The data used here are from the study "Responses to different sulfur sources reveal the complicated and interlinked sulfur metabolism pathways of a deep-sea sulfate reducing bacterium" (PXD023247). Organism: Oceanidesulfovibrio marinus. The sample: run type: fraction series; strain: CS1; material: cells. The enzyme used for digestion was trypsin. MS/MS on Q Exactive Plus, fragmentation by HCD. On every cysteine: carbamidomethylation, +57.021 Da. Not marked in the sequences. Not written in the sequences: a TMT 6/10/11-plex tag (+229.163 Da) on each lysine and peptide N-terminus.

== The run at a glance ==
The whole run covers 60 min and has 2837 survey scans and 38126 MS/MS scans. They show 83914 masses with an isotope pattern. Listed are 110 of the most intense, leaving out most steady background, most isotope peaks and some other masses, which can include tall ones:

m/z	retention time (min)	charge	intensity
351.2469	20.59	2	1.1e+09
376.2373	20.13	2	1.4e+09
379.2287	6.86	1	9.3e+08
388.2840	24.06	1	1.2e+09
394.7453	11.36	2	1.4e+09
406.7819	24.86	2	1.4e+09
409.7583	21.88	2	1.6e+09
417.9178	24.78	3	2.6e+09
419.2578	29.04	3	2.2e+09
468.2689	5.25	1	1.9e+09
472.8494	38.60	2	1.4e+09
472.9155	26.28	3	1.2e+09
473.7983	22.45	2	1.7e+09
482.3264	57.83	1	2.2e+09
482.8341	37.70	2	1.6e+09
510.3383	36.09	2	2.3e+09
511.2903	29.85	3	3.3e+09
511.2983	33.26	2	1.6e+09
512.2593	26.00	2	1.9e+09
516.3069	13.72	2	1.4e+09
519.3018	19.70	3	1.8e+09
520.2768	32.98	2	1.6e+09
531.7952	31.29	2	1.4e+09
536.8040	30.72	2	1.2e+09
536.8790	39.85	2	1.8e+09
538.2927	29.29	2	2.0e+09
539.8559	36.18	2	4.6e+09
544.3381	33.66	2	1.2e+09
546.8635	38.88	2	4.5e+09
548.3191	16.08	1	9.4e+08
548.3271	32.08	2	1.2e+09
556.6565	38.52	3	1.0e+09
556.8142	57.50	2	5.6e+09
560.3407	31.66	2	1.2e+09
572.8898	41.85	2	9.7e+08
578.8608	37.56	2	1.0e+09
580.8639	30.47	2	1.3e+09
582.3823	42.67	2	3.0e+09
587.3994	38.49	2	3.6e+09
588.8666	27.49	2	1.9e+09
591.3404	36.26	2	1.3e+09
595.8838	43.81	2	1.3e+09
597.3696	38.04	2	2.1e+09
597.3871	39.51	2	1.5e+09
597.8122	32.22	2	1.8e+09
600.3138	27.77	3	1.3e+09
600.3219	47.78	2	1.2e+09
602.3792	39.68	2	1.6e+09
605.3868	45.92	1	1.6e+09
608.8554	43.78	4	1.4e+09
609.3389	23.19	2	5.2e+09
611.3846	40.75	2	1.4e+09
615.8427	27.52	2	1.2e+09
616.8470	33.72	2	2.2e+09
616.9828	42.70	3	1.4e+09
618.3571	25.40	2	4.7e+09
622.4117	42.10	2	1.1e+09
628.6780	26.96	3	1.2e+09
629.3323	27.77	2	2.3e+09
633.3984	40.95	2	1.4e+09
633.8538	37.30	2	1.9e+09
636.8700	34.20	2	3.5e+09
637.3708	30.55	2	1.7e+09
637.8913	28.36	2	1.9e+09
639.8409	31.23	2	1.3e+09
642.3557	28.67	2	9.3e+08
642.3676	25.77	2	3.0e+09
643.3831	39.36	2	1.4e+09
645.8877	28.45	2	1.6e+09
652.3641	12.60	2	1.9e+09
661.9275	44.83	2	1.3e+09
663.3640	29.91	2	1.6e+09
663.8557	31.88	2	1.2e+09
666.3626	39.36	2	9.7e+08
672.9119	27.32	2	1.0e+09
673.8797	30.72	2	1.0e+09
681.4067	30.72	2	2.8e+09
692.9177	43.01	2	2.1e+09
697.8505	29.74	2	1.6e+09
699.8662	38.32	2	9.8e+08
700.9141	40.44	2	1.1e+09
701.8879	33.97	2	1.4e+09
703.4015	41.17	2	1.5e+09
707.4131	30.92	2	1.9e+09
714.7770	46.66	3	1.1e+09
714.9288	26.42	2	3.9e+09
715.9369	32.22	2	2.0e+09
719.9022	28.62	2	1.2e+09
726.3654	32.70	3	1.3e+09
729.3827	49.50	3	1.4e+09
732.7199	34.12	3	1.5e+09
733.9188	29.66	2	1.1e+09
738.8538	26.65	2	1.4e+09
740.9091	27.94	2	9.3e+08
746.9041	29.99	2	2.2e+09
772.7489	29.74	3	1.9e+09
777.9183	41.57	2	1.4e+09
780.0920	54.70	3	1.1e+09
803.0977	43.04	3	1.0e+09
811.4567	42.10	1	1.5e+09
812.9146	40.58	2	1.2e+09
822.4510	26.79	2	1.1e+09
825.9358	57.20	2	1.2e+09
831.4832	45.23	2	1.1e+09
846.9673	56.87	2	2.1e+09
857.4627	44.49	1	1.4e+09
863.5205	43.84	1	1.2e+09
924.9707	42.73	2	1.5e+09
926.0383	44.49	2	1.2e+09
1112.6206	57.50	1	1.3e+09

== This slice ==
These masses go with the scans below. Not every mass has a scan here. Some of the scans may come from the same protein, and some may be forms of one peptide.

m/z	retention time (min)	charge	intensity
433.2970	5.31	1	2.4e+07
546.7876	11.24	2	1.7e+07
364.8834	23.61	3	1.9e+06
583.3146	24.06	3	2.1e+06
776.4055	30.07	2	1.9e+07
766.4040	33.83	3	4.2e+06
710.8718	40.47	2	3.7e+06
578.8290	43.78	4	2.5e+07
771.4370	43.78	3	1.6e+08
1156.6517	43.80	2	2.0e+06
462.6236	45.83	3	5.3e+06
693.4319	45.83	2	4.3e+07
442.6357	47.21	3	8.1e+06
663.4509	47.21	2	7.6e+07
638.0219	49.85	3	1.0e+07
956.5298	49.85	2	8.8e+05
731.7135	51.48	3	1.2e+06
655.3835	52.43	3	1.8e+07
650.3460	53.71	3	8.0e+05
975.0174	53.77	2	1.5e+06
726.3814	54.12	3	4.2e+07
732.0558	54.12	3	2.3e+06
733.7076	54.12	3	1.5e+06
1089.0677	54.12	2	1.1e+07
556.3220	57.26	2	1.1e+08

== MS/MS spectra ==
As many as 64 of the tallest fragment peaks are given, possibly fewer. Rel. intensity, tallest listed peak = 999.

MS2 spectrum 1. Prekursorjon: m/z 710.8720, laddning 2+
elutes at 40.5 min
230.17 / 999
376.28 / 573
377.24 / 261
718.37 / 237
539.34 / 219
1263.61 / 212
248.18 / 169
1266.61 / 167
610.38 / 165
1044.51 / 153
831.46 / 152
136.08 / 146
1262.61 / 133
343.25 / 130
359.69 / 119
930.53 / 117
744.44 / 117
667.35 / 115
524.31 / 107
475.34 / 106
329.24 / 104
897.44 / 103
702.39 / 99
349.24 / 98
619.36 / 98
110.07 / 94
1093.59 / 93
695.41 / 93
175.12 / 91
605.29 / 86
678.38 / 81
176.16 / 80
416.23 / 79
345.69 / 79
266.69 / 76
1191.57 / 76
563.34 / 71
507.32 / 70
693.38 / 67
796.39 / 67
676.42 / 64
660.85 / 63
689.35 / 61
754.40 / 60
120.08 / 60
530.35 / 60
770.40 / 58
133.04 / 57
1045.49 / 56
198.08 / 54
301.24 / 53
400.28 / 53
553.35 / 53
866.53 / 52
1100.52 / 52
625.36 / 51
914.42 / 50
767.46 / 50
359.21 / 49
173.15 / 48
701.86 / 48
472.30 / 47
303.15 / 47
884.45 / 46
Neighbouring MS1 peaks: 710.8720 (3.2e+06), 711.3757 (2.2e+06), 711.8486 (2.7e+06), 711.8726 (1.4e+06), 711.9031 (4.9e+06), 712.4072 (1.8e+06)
Proposed peptides:
  FFTECMK: 0.99
Protein: GAK system CofD-like protein (E8L03_06205, A0ABX6ND84)
Fragment assignments: F immonium at 120.08, C(cam) immonium at 133.04, whole tag at 230.17, a1 at 349.24, y1 at 376.28, b1 at 377.24, y2 at 507.32, b2 at 524.31, b3 at 625.36, y3 at 667.35, prec-H2O²⁺ at 701.86, b4 at 754.40, y4 at 796.39, y5 at 897.44, b5 at 914.42, y6 at 1044.51

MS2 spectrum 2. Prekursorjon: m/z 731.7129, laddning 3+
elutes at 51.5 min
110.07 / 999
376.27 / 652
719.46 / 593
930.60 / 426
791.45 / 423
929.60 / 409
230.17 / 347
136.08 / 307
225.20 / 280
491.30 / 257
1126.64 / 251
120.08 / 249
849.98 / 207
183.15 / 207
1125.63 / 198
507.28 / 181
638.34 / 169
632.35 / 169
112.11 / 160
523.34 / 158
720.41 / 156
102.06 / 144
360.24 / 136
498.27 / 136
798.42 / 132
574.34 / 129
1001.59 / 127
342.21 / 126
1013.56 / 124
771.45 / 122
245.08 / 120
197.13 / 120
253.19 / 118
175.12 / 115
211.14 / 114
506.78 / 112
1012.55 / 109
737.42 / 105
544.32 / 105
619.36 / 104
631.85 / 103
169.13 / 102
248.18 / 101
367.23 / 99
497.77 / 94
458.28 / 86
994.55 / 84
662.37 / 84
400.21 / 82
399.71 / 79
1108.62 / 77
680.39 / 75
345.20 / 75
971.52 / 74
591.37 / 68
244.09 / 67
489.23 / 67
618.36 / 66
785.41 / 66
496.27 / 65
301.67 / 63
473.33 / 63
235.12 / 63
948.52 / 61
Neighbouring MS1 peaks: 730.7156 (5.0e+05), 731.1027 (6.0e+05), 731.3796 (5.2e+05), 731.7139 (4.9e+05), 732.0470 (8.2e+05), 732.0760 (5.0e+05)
Proposed peptides:
  VYVEAPIYDEFM(+15.99)DK: 0.99
Protein: Aldehyde dehydrogenase (aldA, A0ABX6NFV9)
Fragment assignments: E immonium at 102.06, F immonium at 120.08, Y immonium at 136.08, whole tag at 230.17, y1 at 376.27, int. PIYD at 489.23, y2 at 491.30, y3-CH4SO at 574.34, b3 at 591.37, y3 at 638.34, b4 at 720.41, y4 at 785.41, b5 at 791.45, b7 at 1001.59
Likely also present: FLEISEATSNVNLLQQR (3+, m/z 731.07): y1 at 175.12, y4 at 544.32, b3 at 619.36, y6 at 771.45, b6 at 948.52

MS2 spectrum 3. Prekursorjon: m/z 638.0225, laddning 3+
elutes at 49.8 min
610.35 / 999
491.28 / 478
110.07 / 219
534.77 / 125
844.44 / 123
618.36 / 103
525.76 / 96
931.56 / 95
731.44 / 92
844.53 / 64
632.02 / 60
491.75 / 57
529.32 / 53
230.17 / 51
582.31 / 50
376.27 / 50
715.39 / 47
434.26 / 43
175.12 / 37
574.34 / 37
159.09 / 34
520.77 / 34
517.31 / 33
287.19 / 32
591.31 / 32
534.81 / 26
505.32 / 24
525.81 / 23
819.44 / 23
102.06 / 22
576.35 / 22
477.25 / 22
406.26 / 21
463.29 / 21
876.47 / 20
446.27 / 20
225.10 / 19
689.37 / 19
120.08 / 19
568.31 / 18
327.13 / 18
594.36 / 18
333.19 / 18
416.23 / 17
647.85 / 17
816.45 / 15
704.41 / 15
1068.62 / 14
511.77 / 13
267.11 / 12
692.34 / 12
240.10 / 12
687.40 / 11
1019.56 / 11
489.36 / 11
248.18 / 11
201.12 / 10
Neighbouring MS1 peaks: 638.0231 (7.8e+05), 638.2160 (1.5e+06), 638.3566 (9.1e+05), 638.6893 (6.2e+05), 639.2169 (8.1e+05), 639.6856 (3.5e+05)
Proposed peptides:
  GELWEHSLLTAIASR: 0.99
Protein: HDOD domain-containing protein (E8L03_12905, A0ABX6NGM0)
Fragment assignments: E immonium at 102.06, H immonium at 110.07, W immonium at 159.09, y1 at 175.12, int. SL at 201.12, int. HS at 225.10, whole tag at 230.17, int. EH at 267.11, b1 at 287.19, y3 at 333.19, b2 at 416.23, y4 at 446.27, y5 at 517.31, b7-H2O²⁺ at 525.76, y10-H2O²⁺ at 525.81, b3 at 529.32, b7²⁺ at 534.77, y10²⁺ at 534.81, b8-H2O²⁺ at 582.31, b8²⁺ at 591.31, y6 at 618.36, prec-H2O³⁺ at 632.02, b9²⁺ at 647.85, a4 at 687.40, b10-H2O²⁺ at 689.37, b4 at 715.39, y7 at 731.44, a5 at 816.45, b5 at 844.44, y8 at 844.53, y9 at 931.56, y10 at 1068.62

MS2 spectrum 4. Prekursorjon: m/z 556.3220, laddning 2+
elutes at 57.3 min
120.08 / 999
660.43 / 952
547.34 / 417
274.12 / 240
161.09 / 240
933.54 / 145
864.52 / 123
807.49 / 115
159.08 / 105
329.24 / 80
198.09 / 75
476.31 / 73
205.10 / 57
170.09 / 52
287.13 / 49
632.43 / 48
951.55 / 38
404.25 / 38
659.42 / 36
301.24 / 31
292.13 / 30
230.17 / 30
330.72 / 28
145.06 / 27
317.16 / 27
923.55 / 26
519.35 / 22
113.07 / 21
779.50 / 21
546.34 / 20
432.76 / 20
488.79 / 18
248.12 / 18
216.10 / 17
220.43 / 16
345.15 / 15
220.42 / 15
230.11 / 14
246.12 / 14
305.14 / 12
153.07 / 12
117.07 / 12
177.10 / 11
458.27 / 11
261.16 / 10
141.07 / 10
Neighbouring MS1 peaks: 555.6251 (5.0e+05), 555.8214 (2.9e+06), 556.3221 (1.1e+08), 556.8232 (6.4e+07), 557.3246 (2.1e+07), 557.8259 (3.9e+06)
Proposed peptides:
  VFALFGSAA: 0.99
Protein: Phosphatidate cytidylyltransferase (E8L03_09545, A0ABX6NEW1)
Fragment assignments: int. GS-CO at 117.07, F immonium at 120.08, int. SA-H2O at 141.07, int. GS at 145.06, int. SA at 159.08, y2 at 161.09, int. FG-CO at 177.10, int. GSA-H2O at 198.09, int. FG at 205.10, int. GSA at 216.10, y3-H2O at 230.11, whole tag at 230.17, y3 at 248.12, int. LF at 261.16, int. FGS-H2O at 274.12, y4-H2O at 287.13, int. FGS at 292.13, a1 at 301.24, y4 at 305.14, b1 at 329.24, b2 at 476.31, a3 at 519.35, b3 at 547.34, a4 at 632.43, b4 at 660.43, a5 at 779.50, b5 at 807.49, b6 at 864.52, a7 at 923.55, b7-H2O at 933.54, b7 at 951.55

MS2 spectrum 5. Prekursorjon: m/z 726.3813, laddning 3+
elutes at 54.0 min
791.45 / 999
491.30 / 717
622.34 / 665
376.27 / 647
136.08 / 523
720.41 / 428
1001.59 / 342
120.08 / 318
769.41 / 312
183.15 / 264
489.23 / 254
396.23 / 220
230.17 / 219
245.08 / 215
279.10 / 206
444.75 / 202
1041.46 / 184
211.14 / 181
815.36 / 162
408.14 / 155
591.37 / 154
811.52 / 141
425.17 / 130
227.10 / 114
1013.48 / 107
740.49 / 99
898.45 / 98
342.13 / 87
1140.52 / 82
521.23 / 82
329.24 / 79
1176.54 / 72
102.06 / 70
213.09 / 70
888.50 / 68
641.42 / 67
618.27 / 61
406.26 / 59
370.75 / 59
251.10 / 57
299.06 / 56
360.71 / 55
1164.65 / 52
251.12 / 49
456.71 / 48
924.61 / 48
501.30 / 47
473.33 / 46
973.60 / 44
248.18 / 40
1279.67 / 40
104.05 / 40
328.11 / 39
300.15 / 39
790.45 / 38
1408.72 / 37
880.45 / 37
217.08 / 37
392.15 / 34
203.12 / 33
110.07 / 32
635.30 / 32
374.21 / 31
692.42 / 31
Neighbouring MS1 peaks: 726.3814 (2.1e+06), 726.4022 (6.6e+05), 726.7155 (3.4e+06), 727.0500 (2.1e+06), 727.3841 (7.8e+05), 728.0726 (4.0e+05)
Compared with scan 2, the neutral mass is about 15.99 Da lighter. Shared peaks include that scan's b3, b4, b5, b7, y1 and y2. Moved by the same mass: scan 2's y3 to 622.34, y4 to 769.41.
Proposed peptides:
  VYVEAPIYDEFMDK: 0.99
Protein: Aldehyde dehydrogenase (aldA, A0ABX6NFV9)
Fragment assignments: E immonium at 102.06, M immonium at 104.05, F immonium at 120.08, Y immonium at 136.08, int. PI-CO at 183.15, int. PI at 211.14, int. DE-CO at 217.08, whole tag at 230.17, int. DE at 245.08, int. YD-CO at 251.10, int. YD at 279.10, int. VEA at 300.15, b1 at 329.24, int. PIY at 374.21, y1 at 376.27, int. DEF at 392.15, int. YDE at 408.14, int. PIYD at 489.23, y2 at 491.30, b3 at 591.37, int. PIYDE at 618.27, y3 at 622.34, a4 at 692.42, b4 at 720.41, y4 at 769.41, b5 at 791.45, y5-H2O at 880.45, b6 at 888.50, y5 at 898.45, b7 at 1001.59, y6 at 1013.48, b8 at 1164.65, y7 at 1176.54, b9 at 1279.67, b10 at 1408.72

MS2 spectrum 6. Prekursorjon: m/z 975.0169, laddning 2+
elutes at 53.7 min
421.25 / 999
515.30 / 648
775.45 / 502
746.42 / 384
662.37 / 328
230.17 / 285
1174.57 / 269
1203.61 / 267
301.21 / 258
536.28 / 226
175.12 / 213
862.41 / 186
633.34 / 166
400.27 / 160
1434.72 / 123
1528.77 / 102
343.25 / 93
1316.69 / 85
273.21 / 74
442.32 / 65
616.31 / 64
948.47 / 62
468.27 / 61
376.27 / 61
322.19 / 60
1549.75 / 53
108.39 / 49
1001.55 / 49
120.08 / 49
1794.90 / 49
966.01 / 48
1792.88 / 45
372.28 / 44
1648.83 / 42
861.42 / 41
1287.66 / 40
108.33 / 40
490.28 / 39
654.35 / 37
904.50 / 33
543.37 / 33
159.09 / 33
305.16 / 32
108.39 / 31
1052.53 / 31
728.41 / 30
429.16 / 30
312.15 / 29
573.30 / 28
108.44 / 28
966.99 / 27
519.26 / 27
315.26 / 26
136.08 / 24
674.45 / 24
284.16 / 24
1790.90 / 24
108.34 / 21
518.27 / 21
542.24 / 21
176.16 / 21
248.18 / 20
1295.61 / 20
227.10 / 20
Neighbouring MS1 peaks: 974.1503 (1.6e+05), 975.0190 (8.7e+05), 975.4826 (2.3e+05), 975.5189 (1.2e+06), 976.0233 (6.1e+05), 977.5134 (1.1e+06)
Proposed peptides:
  AVDFLPESDIPN(+0.98)VFR: 0.99
Protein: Bifunctional chorismate mutase/prephenate dehydratase (pheA, A0ABX6NGV6)
Fragment assignments: F immonium at 120.08, y1 at 175.12, int. PE at 227.10, whole tag at 230.17, a1 at 273.21, b1 at 301.21, y2-NH3 at 305.16, int. PN(+0.98)V at 312.15, y2 at 322.19, a2 at 372.28, b2 at 400.27, y3 at 421.25, int. PESD at 429.16, b3 at 515.30, y4-H2O at 518.27, y4-NH3 at 519.26, y4 at 536.28, int. PESDI at 542.24, y5-NH3 at 616.31, y5 at 633.34, b4 at 662.37, y6 at 746.42, b5 at 775.45, y8 at 948.47, prec-H2O²⁺ at 966.01, b7 at 1001.55, y10 at 1174.57, b9 at 1203.61, y11 at 1287.66, b10 at 1316.69, y12 at 1434.72, b12 at 1528.77, y13 at 1549.75, y14 at 1648.83

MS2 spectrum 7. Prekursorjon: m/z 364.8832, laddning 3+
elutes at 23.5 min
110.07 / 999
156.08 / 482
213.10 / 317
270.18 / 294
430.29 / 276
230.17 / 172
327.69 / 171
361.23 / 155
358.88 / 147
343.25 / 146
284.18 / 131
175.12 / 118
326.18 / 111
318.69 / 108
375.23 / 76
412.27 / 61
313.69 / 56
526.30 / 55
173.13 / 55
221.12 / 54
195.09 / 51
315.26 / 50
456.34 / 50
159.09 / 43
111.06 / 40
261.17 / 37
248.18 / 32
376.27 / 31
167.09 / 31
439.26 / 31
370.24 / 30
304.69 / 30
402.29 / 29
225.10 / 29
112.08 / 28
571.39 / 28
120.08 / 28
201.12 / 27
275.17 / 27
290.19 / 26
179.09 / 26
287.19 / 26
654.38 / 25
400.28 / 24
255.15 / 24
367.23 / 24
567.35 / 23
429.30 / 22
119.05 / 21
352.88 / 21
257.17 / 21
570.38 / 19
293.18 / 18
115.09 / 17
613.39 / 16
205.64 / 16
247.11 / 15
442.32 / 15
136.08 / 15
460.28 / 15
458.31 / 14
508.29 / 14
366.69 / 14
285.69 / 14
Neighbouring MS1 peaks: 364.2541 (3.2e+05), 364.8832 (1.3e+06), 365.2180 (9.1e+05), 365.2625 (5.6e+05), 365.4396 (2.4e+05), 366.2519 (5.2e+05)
Proposed peptides:
  ISHSLLGH: 0.99
Protein: Bifunctional chorismate mutase/prephenate dehydratase (pheA, A0ABX6NGV6)
Fragment assignments: H immonium at 110.07, y1 at 156.08, int. SL-CO at 173.13, y2-H2O at 195.09, int. SL at 201.12, y2 at 213.10, int. SH at 225.10, whole tag at 230.17, b3-H2O²⁺ at 275.17, b3²⁺ at 284.18, a1 at 315.26, b4-H2O²⁺ at 318.69, y3 at 326.18, b4²⁺ at 327.69, b1 at 343.25, prec-H2O³⁺ at 358.88, y7-H2O²⁺ at 366.69, b5-H2O²⁺ at 375.23, a2 at 402.29, b2-H2O at 412.27, b2 at 430.29, y4 at 439.26, b7-H2O²⁺ at 460.28, y5-H2O at 508.29, y5 at 526.30, b3 at 567.35, b4 at 654.38

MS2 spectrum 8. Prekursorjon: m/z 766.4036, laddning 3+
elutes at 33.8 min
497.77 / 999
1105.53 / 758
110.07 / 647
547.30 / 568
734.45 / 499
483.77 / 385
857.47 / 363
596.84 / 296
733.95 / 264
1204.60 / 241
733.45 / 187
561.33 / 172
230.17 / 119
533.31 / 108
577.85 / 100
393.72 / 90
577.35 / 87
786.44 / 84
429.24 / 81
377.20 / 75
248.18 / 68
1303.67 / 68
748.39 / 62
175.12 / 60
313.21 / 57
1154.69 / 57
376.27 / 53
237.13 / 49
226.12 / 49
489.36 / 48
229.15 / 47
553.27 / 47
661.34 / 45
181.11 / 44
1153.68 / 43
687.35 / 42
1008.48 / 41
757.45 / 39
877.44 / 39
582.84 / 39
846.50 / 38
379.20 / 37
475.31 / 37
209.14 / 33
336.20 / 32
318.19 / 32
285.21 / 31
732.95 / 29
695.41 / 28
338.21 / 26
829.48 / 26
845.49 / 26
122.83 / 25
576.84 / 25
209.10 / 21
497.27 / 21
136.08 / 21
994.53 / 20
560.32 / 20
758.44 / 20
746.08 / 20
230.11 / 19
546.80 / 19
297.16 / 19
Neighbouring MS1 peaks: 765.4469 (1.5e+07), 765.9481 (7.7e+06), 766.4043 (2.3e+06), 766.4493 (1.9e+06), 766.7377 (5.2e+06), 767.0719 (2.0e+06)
Proposed peptides:
  SMLPQAHVVPMESTAAAATR: 0.99
Protein: Bifunctional chorismate mutase/prephenate dehydratase (pheA, A0ABX6NGV6)
Fragment assignments: H immonium at 110.07, y1 at 175.12, int. AH-CO at 181.11, int. AH at 209.10, int. HV-CO at 209.14, int. PQ at 226.12, whole tag at 230.17, int. HV at 237.13, int. PQA at 297.16, int. HVV at 336.20, b7²⁺ at 497.77, b8²⁺ at 547.30, y11²⁺ at 553.27, y6 at 560.32, b3 at 561.33, b9²⁺ at 596.84, y8 at 748.39, a5 at 758.44, b5 at 786.44, a6 at 829.48, b6 at 857.47, y9 at 877.44, b7 at 994.53, y10 at 1008.48, y11 at 1105.53, y12 at 1204.60, y13 at 1303.67

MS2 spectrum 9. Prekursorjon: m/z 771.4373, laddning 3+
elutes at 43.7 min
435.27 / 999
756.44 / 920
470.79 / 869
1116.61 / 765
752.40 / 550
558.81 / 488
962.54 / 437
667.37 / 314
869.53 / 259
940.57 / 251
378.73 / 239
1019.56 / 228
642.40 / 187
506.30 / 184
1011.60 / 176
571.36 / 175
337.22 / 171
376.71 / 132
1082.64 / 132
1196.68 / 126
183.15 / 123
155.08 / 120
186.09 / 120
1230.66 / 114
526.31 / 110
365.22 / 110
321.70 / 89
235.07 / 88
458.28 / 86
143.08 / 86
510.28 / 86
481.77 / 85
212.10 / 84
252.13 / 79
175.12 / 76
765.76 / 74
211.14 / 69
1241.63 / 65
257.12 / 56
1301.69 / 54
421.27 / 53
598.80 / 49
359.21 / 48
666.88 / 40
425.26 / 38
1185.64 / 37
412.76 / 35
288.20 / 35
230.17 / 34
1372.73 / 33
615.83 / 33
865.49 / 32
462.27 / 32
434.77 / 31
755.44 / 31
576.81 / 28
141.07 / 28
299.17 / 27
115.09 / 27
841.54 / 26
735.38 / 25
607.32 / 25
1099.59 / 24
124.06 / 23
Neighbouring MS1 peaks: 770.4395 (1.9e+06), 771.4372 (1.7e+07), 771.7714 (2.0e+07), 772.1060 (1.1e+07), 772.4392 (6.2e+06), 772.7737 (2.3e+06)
Proposed peptides:
  EVLANLAAANPGPLPETHLR: 0.99
Protein: Bifunctional chorismate mutase/prephenate dehydratase (pheA, A0ABX6NGV6)
Fragment assignments: int. AA-CO at 115.09, int. AA at 143.08, int. PG at 155.08, y1 at 175.12, int. PL-CO at 183.15, int. AN at 186.09, int. PL at 211.14, int. NP at 212.10, whole tag at 230.17, int. PGP at 252.13, int. AAN at 257.12, y2 at 288.20, int. LAN at 299.17, b1 at 359.21, int. PGPL at 365.22, y6²⁺ at 376.71, y3 at 425.26, b2 at 458.28, y8²⁺ at 481.77, y9²⁺ at 510.28, y4 at 526.31, y10²⁺ at 558.81, b3 at 571.36, y11-NH3²⁺ at 607.32, y11²⁺ at 615.83, b4 at 642.40, y6-NH3 at 735.38, y6 at 752.40, b5 at 756.44, prec-NH3³⁺ at 765.76, a6 at 841.54, y7 at 865.49, b6 at 869.53, b7 at 940.57, y8 at 962.54, b8 at 1011.60, y9 at 1019.56, b9 at 1082.64, y10-NH3 at 1099.59, y10 at 1116.61, b10 at 1196.68, y11 at 1230.66, y12 at 1301.69, y13 at 1372.73

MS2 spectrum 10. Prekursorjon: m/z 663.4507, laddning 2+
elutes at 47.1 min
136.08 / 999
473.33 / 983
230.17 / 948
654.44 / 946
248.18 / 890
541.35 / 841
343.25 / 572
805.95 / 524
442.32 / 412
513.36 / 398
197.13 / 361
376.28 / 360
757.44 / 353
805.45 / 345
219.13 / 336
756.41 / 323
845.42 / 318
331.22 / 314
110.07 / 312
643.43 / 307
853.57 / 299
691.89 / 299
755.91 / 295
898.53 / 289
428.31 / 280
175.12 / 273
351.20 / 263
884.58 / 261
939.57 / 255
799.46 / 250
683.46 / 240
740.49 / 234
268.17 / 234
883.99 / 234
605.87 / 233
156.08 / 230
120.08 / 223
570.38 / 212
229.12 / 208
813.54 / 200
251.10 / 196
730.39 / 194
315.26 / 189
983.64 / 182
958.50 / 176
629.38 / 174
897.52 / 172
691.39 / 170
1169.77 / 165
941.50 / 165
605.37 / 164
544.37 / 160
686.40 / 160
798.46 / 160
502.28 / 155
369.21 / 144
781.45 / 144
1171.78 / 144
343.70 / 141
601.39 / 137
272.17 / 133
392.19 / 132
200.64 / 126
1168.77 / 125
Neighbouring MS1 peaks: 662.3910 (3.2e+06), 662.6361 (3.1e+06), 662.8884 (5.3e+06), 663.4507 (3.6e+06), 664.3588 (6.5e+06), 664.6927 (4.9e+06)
Proposed peptides:
  LVAGIGLPK: 0.99
Protein: Aldehyde dehydrogenase (aldA, A0ABX6NFV9)
Fragment assignments: whole tag at 230.17, int. GLP at 268.17, a1 at 315.26, b1 at 343.25, y1 at 376.28, b2 at 442.32, y2 at 473.33, b3 at 513.36, b4 at 570.38, y4 at 643.43, prec-H2O²⁺ at 654.44, b5 at 683.46, b6 at 740.49, y6 at 813.54, b7 at 853.57, y7 at 884.58, y8 at 983.64

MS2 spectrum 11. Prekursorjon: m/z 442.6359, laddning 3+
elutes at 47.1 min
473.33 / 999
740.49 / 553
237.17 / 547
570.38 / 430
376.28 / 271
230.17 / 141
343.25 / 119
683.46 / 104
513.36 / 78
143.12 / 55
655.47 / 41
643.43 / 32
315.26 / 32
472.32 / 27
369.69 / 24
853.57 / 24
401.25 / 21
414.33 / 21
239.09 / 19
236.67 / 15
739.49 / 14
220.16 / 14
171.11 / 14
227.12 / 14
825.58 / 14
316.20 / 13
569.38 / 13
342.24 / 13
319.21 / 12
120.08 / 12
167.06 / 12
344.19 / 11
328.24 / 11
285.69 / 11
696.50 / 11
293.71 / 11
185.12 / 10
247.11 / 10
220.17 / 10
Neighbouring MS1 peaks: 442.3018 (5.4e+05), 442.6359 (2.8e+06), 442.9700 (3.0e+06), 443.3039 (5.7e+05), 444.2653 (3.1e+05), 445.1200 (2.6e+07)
Same neutral mass as scan 10, in a different charge state and at about the same time. Shared peaks include scan 10's b3, b4, b5, b6, b7, y1, y2 and y4.
Proposed peptides:
  LVAGIGLPK: 0.99
Protein: Aldehyde dehydrogenase (aldA, A0ABX6NFV9)
Fragment assignments: int. VA-CO at 143.12, int. VA at 171.11, whole tag at 230.17, y2²⁺ at 237.17, y3²⁺ at 293.71, a1 at 315.26, b1 at 343.25, y1 at 376.28, a2 at 414.33, y2 at 473.33, b3 at 513.36, b4 at 570.38, y4 at 643.43, a5 at 655.47, b5 at 683.46, y5-NH3 at 739.49, b6 at 740.49, a7 at 825.58, b7 at 853.57

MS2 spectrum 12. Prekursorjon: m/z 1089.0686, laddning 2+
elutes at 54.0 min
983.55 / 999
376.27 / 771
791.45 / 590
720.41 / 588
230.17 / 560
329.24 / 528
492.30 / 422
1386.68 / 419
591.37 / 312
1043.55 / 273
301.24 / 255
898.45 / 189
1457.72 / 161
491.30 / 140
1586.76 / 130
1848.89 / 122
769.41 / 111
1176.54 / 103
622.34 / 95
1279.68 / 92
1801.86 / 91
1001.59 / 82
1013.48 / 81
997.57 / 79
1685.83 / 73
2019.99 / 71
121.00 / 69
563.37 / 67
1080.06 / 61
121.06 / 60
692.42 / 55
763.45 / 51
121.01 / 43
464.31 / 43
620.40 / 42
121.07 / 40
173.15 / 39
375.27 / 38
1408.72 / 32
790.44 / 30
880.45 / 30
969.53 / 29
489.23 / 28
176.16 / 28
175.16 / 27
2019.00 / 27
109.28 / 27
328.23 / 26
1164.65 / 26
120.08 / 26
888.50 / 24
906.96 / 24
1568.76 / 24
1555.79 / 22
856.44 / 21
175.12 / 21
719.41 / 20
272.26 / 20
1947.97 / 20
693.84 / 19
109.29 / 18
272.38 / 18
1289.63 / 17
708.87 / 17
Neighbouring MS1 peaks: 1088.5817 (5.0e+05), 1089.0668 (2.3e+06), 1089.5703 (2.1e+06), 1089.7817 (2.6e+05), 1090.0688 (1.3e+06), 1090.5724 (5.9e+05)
The same neutral mass as scan 5, in a different charge state and at about the same time. Shared peaks include that scan's b10, y1, y2, y3, y4, y5, y6 and y7.
Proposed peptides:
  VYVEAPIYDEFMDK: 0.99
Protein: Aldehyde dehydrogenase (aldA, A0ABX6NFV9)
Fragment assignments: F immonium at 120.08, whole tag at 230.17, a1 at 301.24, b1 at 329.24, y1 at 376.27, a2 at 464.31, int. PIYD at 489.23, y2 at 491.30, b2 at 492.30, a3 at 563.37, b3 at 591.37, y3 at 622.34, a4 at 692.42, y9²⁺ at 693.84, b4 at 720.41, a5 at 763.45, y4 at 769.41, b5 at 791.45, y5-H2O at 880.45, b6 at 888.50, y5 at 898.45, b7 at 1001.59, y6 at 1013.48, prec-H2O²⁺ at 1080.06, b8 at 1164.65, y7 at 1176.54, b9 at 1279.68, y8 at 1289.63, y9 at 1386.68, b10 at 1408.72, y10 at 1457.72, b11 at 1555.79, y11-H2O at 1568.76, y11 at 1586.76, y12 at 1685.83, b13 at 1801.86, y13 at 1848.89

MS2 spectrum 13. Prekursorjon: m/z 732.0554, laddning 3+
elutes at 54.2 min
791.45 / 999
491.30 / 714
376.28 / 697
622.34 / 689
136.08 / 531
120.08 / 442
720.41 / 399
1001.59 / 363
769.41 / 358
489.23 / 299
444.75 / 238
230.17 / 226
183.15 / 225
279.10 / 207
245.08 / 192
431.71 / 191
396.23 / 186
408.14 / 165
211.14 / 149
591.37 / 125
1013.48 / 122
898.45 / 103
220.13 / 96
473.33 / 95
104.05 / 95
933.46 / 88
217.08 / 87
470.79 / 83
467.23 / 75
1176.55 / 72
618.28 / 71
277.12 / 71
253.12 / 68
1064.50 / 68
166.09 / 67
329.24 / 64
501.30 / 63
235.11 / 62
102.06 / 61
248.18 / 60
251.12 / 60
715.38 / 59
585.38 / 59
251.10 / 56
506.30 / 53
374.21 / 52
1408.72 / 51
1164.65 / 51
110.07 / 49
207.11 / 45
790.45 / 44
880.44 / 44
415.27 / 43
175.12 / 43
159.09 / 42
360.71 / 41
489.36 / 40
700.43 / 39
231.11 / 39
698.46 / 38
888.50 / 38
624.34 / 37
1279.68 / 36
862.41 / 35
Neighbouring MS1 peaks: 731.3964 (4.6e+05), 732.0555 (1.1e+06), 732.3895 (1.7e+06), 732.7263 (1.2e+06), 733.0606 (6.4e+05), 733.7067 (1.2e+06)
Proposed peptides:
  VYVEAP(+15.99)IYDEFMDK via the M+1 peak: 0.85
  VYVEAPIYDEFM(+15.99)DK via the M+1 peak: 0.05
Protein: Aldehyde dehydrogenase (aldA, A0ABX6NFV9)
Fragment assignments (top candidate): E immonium at 102.06, M immonium at 104.05, F immonium at 120.08, Y immonium at 136.08, int. DE-CO at 217.08, whole tag at 230.17, int. DE at 245.08, int. YD-CO at 251.10, int. EF at 277.12, int. YD at 279.10, b1 at 329.24, y1 at 376.28, int. YDE at 408.14, y2 at 491.30, b3 at 591.37, y3 at 622.34, b4 at 720.41, y4 at 769.41, b5 at 791.45, y5-H2O at 880.44, y5 at 898.45, y6 at 1013.48, y7 at 1176.55

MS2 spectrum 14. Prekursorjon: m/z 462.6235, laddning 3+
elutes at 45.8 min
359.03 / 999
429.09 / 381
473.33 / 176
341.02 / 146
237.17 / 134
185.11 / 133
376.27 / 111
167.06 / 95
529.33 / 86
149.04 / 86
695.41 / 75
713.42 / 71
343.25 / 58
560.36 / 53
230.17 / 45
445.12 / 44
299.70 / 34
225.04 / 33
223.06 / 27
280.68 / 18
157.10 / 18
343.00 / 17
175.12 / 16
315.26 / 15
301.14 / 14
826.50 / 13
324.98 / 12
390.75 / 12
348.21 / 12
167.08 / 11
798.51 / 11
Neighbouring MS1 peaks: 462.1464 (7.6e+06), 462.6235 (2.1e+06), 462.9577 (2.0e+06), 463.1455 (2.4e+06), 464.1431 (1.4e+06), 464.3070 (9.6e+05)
Proposed peptides:
  IWPSISPK: 0.99
Protein: Phosphatidate cytidylyltransferase (E8L03_09545, A0ABX6NEW1)
Fragment assignments: whole tag at 230.17, y2²⁺ at 237.17, y3²⁺ at 280.68, a1 at 315.26, b1 at 343.25, y1 at 376.27, y2 at 473.33, b2 at 529.33, y3 at 560.36, b4-H2O at 695.41, b4 at 713.42, a5 at 798.51, b5 at 826.50

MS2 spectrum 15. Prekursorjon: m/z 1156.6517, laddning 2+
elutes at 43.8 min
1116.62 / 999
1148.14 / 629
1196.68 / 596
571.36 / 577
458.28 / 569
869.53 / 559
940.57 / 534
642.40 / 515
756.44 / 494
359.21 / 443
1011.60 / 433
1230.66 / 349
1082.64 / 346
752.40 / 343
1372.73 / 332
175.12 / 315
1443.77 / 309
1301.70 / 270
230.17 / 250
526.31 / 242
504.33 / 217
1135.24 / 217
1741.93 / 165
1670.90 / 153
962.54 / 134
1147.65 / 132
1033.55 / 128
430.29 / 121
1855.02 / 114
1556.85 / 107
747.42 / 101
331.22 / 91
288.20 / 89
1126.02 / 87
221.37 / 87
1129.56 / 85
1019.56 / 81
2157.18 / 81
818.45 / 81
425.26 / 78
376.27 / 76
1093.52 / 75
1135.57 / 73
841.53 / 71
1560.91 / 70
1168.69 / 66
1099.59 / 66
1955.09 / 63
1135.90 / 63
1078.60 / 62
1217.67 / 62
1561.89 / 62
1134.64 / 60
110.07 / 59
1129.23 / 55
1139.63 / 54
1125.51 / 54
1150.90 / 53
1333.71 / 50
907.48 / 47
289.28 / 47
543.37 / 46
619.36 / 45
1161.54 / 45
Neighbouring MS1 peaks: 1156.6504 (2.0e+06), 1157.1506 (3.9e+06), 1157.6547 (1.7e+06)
Same neutral mass as scan 9, in a different charge state and at about the same time. Recurring here: scan 9's y4, y6, y8, y9, y10, y11, y12 and y13.
Proposed peptides:
  EVLANLAAANPGPLPETHLR: 0.99
Protein: Bifunctional chorismate mutase/prephenate dehydratase (pheA, A0ABX6NGV6)
Fragment assignments: H immonium at 110.07, y1 at 175.12, whole tag at 230.17, y2 at 288.20, a1 at 331.22, b1 at 359.21, y3 at 425.26, a2 at 430.29, b2 at 458.28, y4 at 526.31, a3 at 543.37, b3 at 571.36, b4 at 642.40, y6 at 752.40, b5 at 756.44, a6 at 841.53, b6 at 869.53, b7 at 940.57, y8 at 962.54, b8 at 1011.60, y9 at 1019.56, b9 at 1082.64, y10-NH3 at 1099.59, y10 at 1116.62, prec-H2O²⁺ at 1147.65, prec-NH3²⁺ at 1148.14, a10 at 1168.69, b10 at 1196.68, y11 at 1230.66, y12 at 1301.70, y13 at 1372.73, y14 at 1443.77, y15 at 1556.85, y16 at 1670.90, y17 at 1741.93, y18 at 1855.02
Likely also present: M(+15.99)EPLRDDMWAYHTELDALSQAGADQK (3+, m/z 1155.90): y1 at 376.27, y2 at 504.33, y3 at 619.36, y5 at 747.42, y6 at 818.45, y8 at 1033.55, y10 at 1217.67

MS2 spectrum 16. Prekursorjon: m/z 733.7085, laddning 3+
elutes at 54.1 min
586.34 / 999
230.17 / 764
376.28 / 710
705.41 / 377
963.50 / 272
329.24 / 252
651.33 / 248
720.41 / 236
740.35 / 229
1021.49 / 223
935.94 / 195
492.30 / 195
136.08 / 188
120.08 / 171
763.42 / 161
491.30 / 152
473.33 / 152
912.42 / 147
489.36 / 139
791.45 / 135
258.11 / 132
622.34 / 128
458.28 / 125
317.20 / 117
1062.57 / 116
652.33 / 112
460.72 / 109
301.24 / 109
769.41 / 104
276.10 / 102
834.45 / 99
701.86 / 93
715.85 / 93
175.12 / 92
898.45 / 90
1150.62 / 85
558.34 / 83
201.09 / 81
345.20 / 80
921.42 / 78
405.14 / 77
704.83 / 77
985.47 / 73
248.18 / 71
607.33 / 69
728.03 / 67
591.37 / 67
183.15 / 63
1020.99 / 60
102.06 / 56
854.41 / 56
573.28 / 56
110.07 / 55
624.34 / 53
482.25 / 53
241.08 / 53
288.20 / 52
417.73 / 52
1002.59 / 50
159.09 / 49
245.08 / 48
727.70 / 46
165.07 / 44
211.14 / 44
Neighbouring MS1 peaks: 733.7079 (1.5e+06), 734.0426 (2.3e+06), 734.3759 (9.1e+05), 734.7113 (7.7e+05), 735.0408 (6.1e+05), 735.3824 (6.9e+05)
Relative to scan 12, this peptide measures about 21.98 Da heavier. Recurring here: scan 12's b3, b4, b5, y1, y2, y3, y4 and y5. Moved by the same mass, divided by the ion's charge: scan 12's y9²⁺ to 704.83.
Proposed peptides:
  VYVEAPIYDEFMDK and a sodium ion in place of a proton (+21.982 Da), position not fixed by the fragments: 0.90
Protein: Aldehyde dehydrogenase (aldA, A0ABX6NFV9)
Fragment assignments: E immonium at 102.06, F immonium at 120.08, Y immonium at 136.08, whole tag at 230.17, a1 at 301.24, b1 at 329.24, y1 at 376.28, y2 at 491.30, b2 at 492.30, b3 at 591.37, y3 at 622.34, y9²⁺ at 704.83, b4 at 720.41, prec-H2O³⁺ at 727.70, prec-NH3³⁺ at 728.03, y10²⁺ at 740.35, y4 at 769.41, b5 at 791.45, y12²⁺ at 854.41, y5 at 898.45, y13²⁺ at 935.94

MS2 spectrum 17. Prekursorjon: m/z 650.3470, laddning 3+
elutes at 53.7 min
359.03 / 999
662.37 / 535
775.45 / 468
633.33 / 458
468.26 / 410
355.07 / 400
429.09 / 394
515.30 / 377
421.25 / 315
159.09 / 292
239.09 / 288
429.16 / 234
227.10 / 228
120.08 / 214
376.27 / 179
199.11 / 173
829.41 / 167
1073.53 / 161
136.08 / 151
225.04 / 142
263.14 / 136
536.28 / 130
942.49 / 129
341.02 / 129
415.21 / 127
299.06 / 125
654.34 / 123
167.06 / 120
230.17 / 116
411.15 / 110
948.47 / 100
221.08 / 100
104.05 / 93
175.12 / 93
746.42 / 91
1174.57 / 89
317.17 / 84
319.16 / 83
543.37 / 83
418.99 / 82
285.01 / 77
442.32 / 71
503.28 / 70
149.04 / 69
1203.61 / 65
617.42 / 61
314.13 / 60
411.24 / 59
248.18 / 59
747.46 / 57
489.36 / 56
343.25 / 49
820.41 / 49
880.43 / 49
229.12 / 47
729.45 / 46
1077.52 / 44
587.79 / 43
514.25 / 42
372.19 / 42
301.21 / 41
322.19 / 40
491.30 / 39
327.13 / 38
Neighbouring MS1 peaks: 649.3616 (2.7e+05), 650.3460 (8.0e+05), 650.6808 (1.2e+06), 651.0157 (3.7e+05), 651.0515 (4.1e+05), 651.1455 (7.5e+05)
Same neutral mass as scan 6, in a different charge state and at about the same time. Recurring here: scan 6's y1, y2, y3, y4, y5, y6, y8 and y10.
Proposed peptides:
  AVDFLPESDIPN(+0.98)VFR: 0.99
Protein: Bifunctional chorismate mutase/prephenate dehydratase (pheA, A0ABX6NGV6)
Fragment assignments: F immonium at 120.08, y1 at 175.12, whole tag at 230.17, b1 at 301.21, int. PES at 314.13, y5²⁺ at 317.17, y2 at 322.19, y3 at 421.25, int. PESD at 429.16, b3 at 515.30, y4 at 536.28, y10²⁺ at 587.79, y5 at 633.33, b4 at 662.37, y6 at 746.42, a5 at 747.46, b5 at 775.45, y8 at 948.47, y9 at 1077.52, y10 at 1174.57, b9 at 1203.61

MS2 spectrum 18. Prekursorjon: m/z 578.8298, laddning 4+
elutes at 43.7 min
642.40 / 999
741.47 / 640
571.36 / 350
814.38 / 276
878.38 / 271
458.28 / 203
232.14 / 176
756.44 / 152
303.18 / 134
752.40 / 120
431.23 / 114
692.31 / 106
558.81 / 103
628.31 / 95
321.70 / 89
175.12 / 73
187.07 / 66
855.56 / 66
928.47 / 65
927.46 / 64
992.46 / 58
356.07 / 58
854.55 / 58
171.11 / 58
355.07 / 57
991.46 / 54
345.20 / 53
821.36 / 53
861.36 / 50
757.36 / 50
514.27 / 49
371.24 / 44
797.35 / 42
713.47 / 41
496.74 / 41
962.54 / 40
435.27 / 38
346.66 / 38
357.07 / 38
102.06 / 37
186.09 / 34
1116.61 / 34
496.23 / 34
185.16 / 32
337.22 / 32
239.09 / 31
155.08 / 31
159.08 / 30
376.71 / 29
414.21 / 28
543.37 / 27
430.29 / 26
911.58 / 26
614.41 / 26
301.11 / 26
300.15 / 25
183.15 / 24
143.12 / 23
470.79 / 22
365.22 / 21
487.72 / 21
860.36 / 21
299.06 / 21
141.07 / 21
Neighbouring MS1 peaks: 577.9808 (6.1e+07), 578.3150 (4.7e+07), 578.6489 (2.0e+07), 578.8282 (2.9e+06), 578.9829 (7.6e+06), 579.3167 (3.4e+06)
The same neutral mass as scan 9, at another charge and at about the same time. The peaks in common include scan 9's b4, b5, y1, y6, y6²⁺, y8, y10 and y10²⁺.
Proposed peptides:
  EVLANLAAANPGPLPETHLR: 0.90
Protein: Bifunctional chorismate mutase/prephenate dehydratase (pheA, A0ABX6NGV6)
Fragment assignments: E immonium at 102.06, y1 at 175.12, int. PGPL at 365.22, y6²⁺ at 376.71, a2 at 430.29, b2 at 458.28, a3 at 543.37, y10²⁺ at 558.81, b3 at 571.36, a4 at 614.41, b4 at 642.40, y6 at 752.40, b5 at 756.44, y8 at 962.54, y10 at 1116.61
Likely also present: DLIAVLGENM(+15.99)QAGR (3+, m/z 577.98): y2 at 232.14, y3 at 303.18, y4 at 431.23, y6 at 692.31, b5 at 741.47, y7 at 821.36, b6 at 854.55, y8 at 878.38, b7 at 911.58, y9 at 991.46

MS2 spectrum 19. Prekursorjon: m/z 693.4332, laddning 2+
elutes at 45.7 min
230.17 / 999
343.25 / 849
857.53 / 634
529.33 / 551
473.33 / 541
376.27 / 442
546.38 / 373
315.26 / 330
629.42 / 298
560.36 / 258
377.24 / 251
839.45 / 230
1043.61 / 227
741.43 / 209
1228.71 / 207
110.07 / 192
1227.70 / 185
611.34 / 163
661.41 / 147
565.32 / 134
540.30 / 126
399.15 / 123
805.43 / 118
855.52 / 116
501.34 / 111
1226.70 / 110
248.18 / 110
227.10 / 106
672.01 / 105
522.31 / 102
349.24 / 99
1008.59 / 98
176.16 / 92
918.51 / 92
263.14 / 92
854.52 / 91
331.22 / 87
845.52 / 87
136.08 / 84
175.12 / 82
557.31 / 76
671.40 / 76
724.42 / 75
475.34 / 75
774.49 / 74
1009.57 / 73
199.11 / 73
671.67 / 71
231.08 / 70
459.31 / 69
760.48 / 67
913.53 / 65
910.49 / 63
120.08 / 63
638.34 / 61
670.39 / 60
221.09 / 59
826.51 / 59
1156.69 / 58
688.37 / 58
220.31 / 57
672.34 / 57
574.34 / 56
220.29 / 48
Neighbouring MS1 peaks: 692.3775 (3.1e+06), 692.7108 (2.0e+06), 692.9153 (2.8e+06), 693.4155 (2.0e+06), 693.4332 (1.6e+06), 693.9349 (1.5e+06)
Same neutral mass as scan 14, at another charge and at about the same time. The peaks in common include scan 14's b1, b2, b5, y1, y2 and y3.
Proposed peptides:
  IWPSISPK: 0.99
Protein: Phosphatidate cytidylyltransferase (E8L03_09545, A0ABX6NEW1)
Fragment assignments: whole tag at 230.17, a1 at 315.26, b1 at 343.25, y1 at 376.27, y2 at 473.33, a2 at 501.34, y7²⁺ at 522.31, b2 at 529.33, y3 at 560.36, y5 at 760.48, b5 at 826.51, y6 at 857.53, b6 at 913.53, y7 at 1043.61
Likely also present: FYAIDAVK (2+, m/z 692.91): y2 at 475.34, b2 at 540.30, y3 at 546.38, b3 at 611.34, y4 at 661.41, b4 at 724.42, y5 at 774.49, b5 at 839.45, y6 at 845.52, b6 at 910.49, y7 at 1008.59

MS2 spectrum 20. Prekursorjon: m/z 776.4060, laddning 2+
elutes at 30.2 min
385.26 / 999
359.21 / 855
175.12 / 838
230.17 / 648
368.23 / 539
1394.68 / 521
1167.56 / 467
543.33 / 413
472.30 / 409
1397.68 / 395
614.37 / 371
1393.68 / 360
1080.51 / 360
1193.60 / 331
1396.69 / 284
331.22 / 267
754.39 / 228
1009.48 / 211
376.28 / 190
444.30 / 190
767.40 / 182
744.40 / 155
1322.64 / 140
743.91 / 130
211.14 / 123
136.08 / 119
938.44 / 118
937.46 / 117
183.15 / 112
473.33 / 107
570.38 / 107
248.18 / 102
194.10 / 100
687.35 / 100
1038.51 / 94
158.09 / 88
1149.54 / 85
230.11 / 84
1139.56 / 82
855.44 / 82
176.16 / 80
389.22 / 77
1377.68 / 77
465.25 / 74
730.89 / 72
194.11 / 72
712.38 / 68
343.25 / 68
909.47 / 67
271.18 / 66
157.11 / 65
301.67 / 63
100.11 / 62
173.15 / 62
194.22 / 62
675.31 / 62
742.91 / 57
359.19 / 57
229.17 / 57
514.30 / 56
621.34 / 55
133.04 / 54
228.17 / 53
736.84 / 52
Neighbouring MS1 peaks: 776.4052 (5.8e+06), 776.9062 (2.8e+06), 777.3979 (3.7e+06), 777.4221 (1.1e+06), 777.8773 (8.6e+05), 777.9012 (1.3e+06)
Proposed peptides:
  EIAAYCTEPLR: 0.99
Protein: HDOD domain-containing protein (E8L03_12905, A0ABX6NGM0)
Fragment assignments: C(cam) immonium at 133.04, Y immonium at 136.08, y1-H2O at 157.11, y1-NH3 at 158.09, y1 at 175.12, int. PL-CO at 183.15, int. PL at 211.14, whole tag at 230.17, y2-NH3 at 271.18, a1 at 331.22, b1 at 359.21, y3-NH3 at 368.23, y3 at 385.26, a2 at 444.30, b2 at 472.30, y4 at 514.30, b3 at 543.33, b4 at 614.37, prec-H2O²⁺ at 767.40, a6 at 909.47, b6 at 937.46, y7 at 938.44, y8 at 1009.48, b7 at 1038.51, y9 at 1080.51, a8 at 1139.56, b8-H2O at 1149.54, b8 at 1167.56, y10 at 1193.60, b10 at 1377.68

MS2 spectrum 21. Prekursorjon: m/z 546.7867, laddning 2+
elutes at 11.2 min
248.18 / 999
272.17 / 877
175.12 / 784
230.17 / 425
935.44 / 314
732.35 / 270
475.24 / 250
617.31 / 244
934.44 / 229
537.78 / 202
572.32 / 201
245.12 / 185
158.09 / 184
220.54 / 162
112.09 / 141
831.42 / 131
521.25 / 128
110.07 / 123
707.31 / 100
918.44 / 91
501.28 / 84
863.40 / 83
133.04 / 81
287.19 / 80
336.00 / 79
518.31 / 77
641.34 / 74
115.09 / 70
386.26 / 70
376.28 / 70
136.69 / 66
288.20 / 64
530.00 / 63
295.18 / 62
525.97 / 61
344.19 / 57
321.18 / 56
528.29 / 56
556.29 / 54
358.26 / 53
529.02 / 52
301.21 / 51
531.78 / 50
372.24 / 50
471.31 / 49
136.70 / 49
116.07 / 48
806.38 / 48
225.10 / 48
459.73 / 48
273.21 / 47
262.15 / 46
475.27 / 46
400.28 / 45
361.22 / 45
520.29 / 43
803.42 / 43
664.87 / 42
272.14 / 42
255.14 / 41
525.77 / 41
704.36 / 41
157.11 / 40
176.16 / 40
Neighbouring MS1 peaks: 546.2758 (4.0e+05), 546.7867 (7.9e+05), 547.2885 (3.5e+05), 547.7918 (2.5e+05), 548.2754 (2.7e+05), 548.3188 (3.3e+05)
Proposed peptides:
  GVGECVSR: 0.99
Protein: GAK system CofD-like protein (E8L03_06205, A0ABX6ND84)
Fragment assignments: R-NH3 immonium at 112.09, C(cam) immonium at 133.04, y1-H2O at 157.11, y1-NH3 at 158.09, y1 at 175.12, whole tag at 230.17, y2-NH3 at 245.12, y2 at 262.15, b1 at 287.19, y3-NH3 at 344.19, a2 at 358.26, y3 at 361.22, b2 at 386.26, y4 at 521.25, prec-H2O²⁺ at 537.78, b4 at 572.32, a5 at 704.36, y6 at 707.31, b5 at 732.35, a6 at 803.42, y7 at 806.38, b6 at 831.42

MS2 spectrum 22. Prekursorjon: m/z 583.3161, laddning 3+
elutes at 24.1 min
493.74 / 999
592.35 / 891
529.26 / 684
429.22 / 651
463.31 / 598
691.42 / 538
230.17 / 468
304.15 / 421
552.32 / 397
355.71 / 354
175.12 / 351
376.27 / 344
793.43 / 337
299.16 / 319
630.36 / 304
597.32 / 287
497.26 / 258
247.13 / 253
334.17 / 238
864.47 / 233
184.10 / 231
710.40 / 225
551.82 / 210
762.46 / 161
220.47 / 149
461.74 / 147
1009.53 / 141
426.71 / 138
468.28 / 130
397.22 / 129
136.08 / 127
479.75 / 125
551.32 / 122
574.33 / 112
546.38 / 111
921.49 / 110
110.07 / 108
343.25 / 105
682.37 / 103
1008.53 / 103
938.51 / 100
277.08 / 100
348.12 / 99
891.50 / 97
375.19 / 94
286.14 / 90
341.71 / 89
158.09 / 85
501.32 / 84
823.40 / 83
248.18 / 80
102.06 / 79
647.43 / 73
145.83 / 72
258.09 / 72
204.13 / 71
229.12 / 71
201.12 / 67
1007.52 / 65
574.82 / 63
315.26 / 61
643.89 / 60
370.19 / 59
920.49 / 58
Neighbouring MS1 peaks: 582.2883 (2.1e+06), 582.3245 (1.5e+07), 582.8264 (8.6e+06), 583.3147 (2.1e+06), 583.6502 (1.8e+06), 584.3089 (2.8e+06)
Proposed peptides:
  THELM(+15.99)EAVESK: 0.99
Protein: HDOD domain-containing protein (E8L03_12905, A0ABX6NGM0)
Fragment assignments: E immonium at 102.06, H immonium at 110.07, int. VE-CO at 201.12, int. VE at 229.12, whole tag at 230.17, int. M(+15.99)E at 277.08, b3²⁺ at 299.16, int. M(+15.99)EA at 348.12, b4²⁺ at 355.71, y1 at 376.27, b5²⁺ at 429.22, y2 at 463.31, b2 at 468.28, b6²⁺ at 493.74, b7²⁺ at 529.26, y3 at 592.35, b3 at 597.32, y4 at 691.42, b4 at 710.40, y5 at 762.46, y6 at 891.50

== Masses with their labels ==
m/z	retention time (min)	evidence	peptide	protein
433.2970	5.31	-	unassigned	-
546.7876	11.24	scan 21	GVGECVSR	GAK system CofD-like protein (A0ABX6ND84)
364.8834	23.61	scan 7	ISHSLLGH	pheA
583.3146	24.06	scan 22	THELM(+15.99)EAVESK	HDOD domain-containing protein (A0ABX6NGM0)
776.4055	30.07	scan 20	EIAAYCTEPLR	HDOD domain-containing protein (A0ABX6NGM0)
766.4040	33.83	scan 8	SMLPQAHVVPMESTAAAATR	pheA
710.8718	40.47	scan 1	FFTECMK	GAK system CofD-like protein (A0ABX6ND84)
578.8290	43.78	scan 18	EVLANLAAANPGPLPETHLR	pheA
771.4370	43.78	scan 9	EVLANLAAANPGPLPETHLR	pheA
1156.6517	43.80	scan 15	EVLANLAAANPGPLPETHLR	pheA
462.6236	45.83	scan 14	IWPSISPK	Phosphatidate cytidylyltransferase (A0ABX6NEW1)
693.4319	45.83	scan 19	IWPSISPK	Phosphatidate cytidylyltransferase (A0ABX6NEW1)
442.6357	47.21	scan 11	LVAGIGLPK	aldA
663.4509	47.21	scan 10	LVAGIGLPK	aldA
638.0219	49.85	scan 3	GELWEHSLLTAIASR	HDOD domain-containing protein (A0ABX6NGM0)
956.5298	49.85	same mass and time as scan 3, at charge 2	GELWEHSLLTAIASR	HDOD domain-containing protein (A0ABX6NGM0)
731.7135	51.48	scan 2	VYVEAPIYDEFM(+15.99)DK	aldA
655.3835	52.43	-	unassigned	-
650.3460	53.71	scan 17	AVDFLPESDIPN(+0.98)VFR	pheA
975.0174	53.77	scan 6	AVDFLPESDIPN(+0.98)VFR	pheA
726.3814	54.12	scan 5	VYVEAPIYDEFMDK	aldA
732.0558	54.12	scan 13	VYVEAP(+15.99)IYDEFMDK via the M+1 peak (site uncertain)	aldA
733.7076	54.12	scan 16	VYVEAPIYDEFMDK + a sodium ion in place of a proton (+21.982 Da) (site open)	aldA
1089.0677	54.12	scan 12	VYVEAPIYDEFMDK	aldA
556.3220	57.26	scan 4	VFALFGSAA	Phosphatidate cytidylyltransferase (A0ABX6NEW1)

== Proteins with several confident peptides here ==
- Scans 1 and 21: 2 peptides of GAK system CofD-like protein (E8L03_06205, A0ABX6ND84). These scans cover residues 150-156 and 292-299 of its 401 residues.
- Scans 2, 5, 10, 11, 12, 13 and 16: 2 peptides of Aldehyde dehydrogenase (aldA, A0ABX6NFV9). These scans cover residues 188-196 and 288-301 of its 478 residues.
- Scans 3, 20 and 22: 3 peptides of HDOD domain-containing protein (E8L03_12905, A0ABX6NGM0). These scans cover residues 106-131 and 157-167 of its 283 residues.
- Scans 4, 14 and 19: 2 peptides of Phosphatidate cytidylyltransferase (E8L03_09545, A0ABX6NEW1). These scans cover residues 165-172 and 275-283 of its 283 residues.
- Scans 6, 7, 8, 9, 15, 17 and 18: 4 peptides of Bifunctional chorismate mutase/prephenate dehydratase (pheA, A0ABX6NGV6). These scans cover residues 69-88, 128-142, 186-193 and 219-238 of its 394 residues.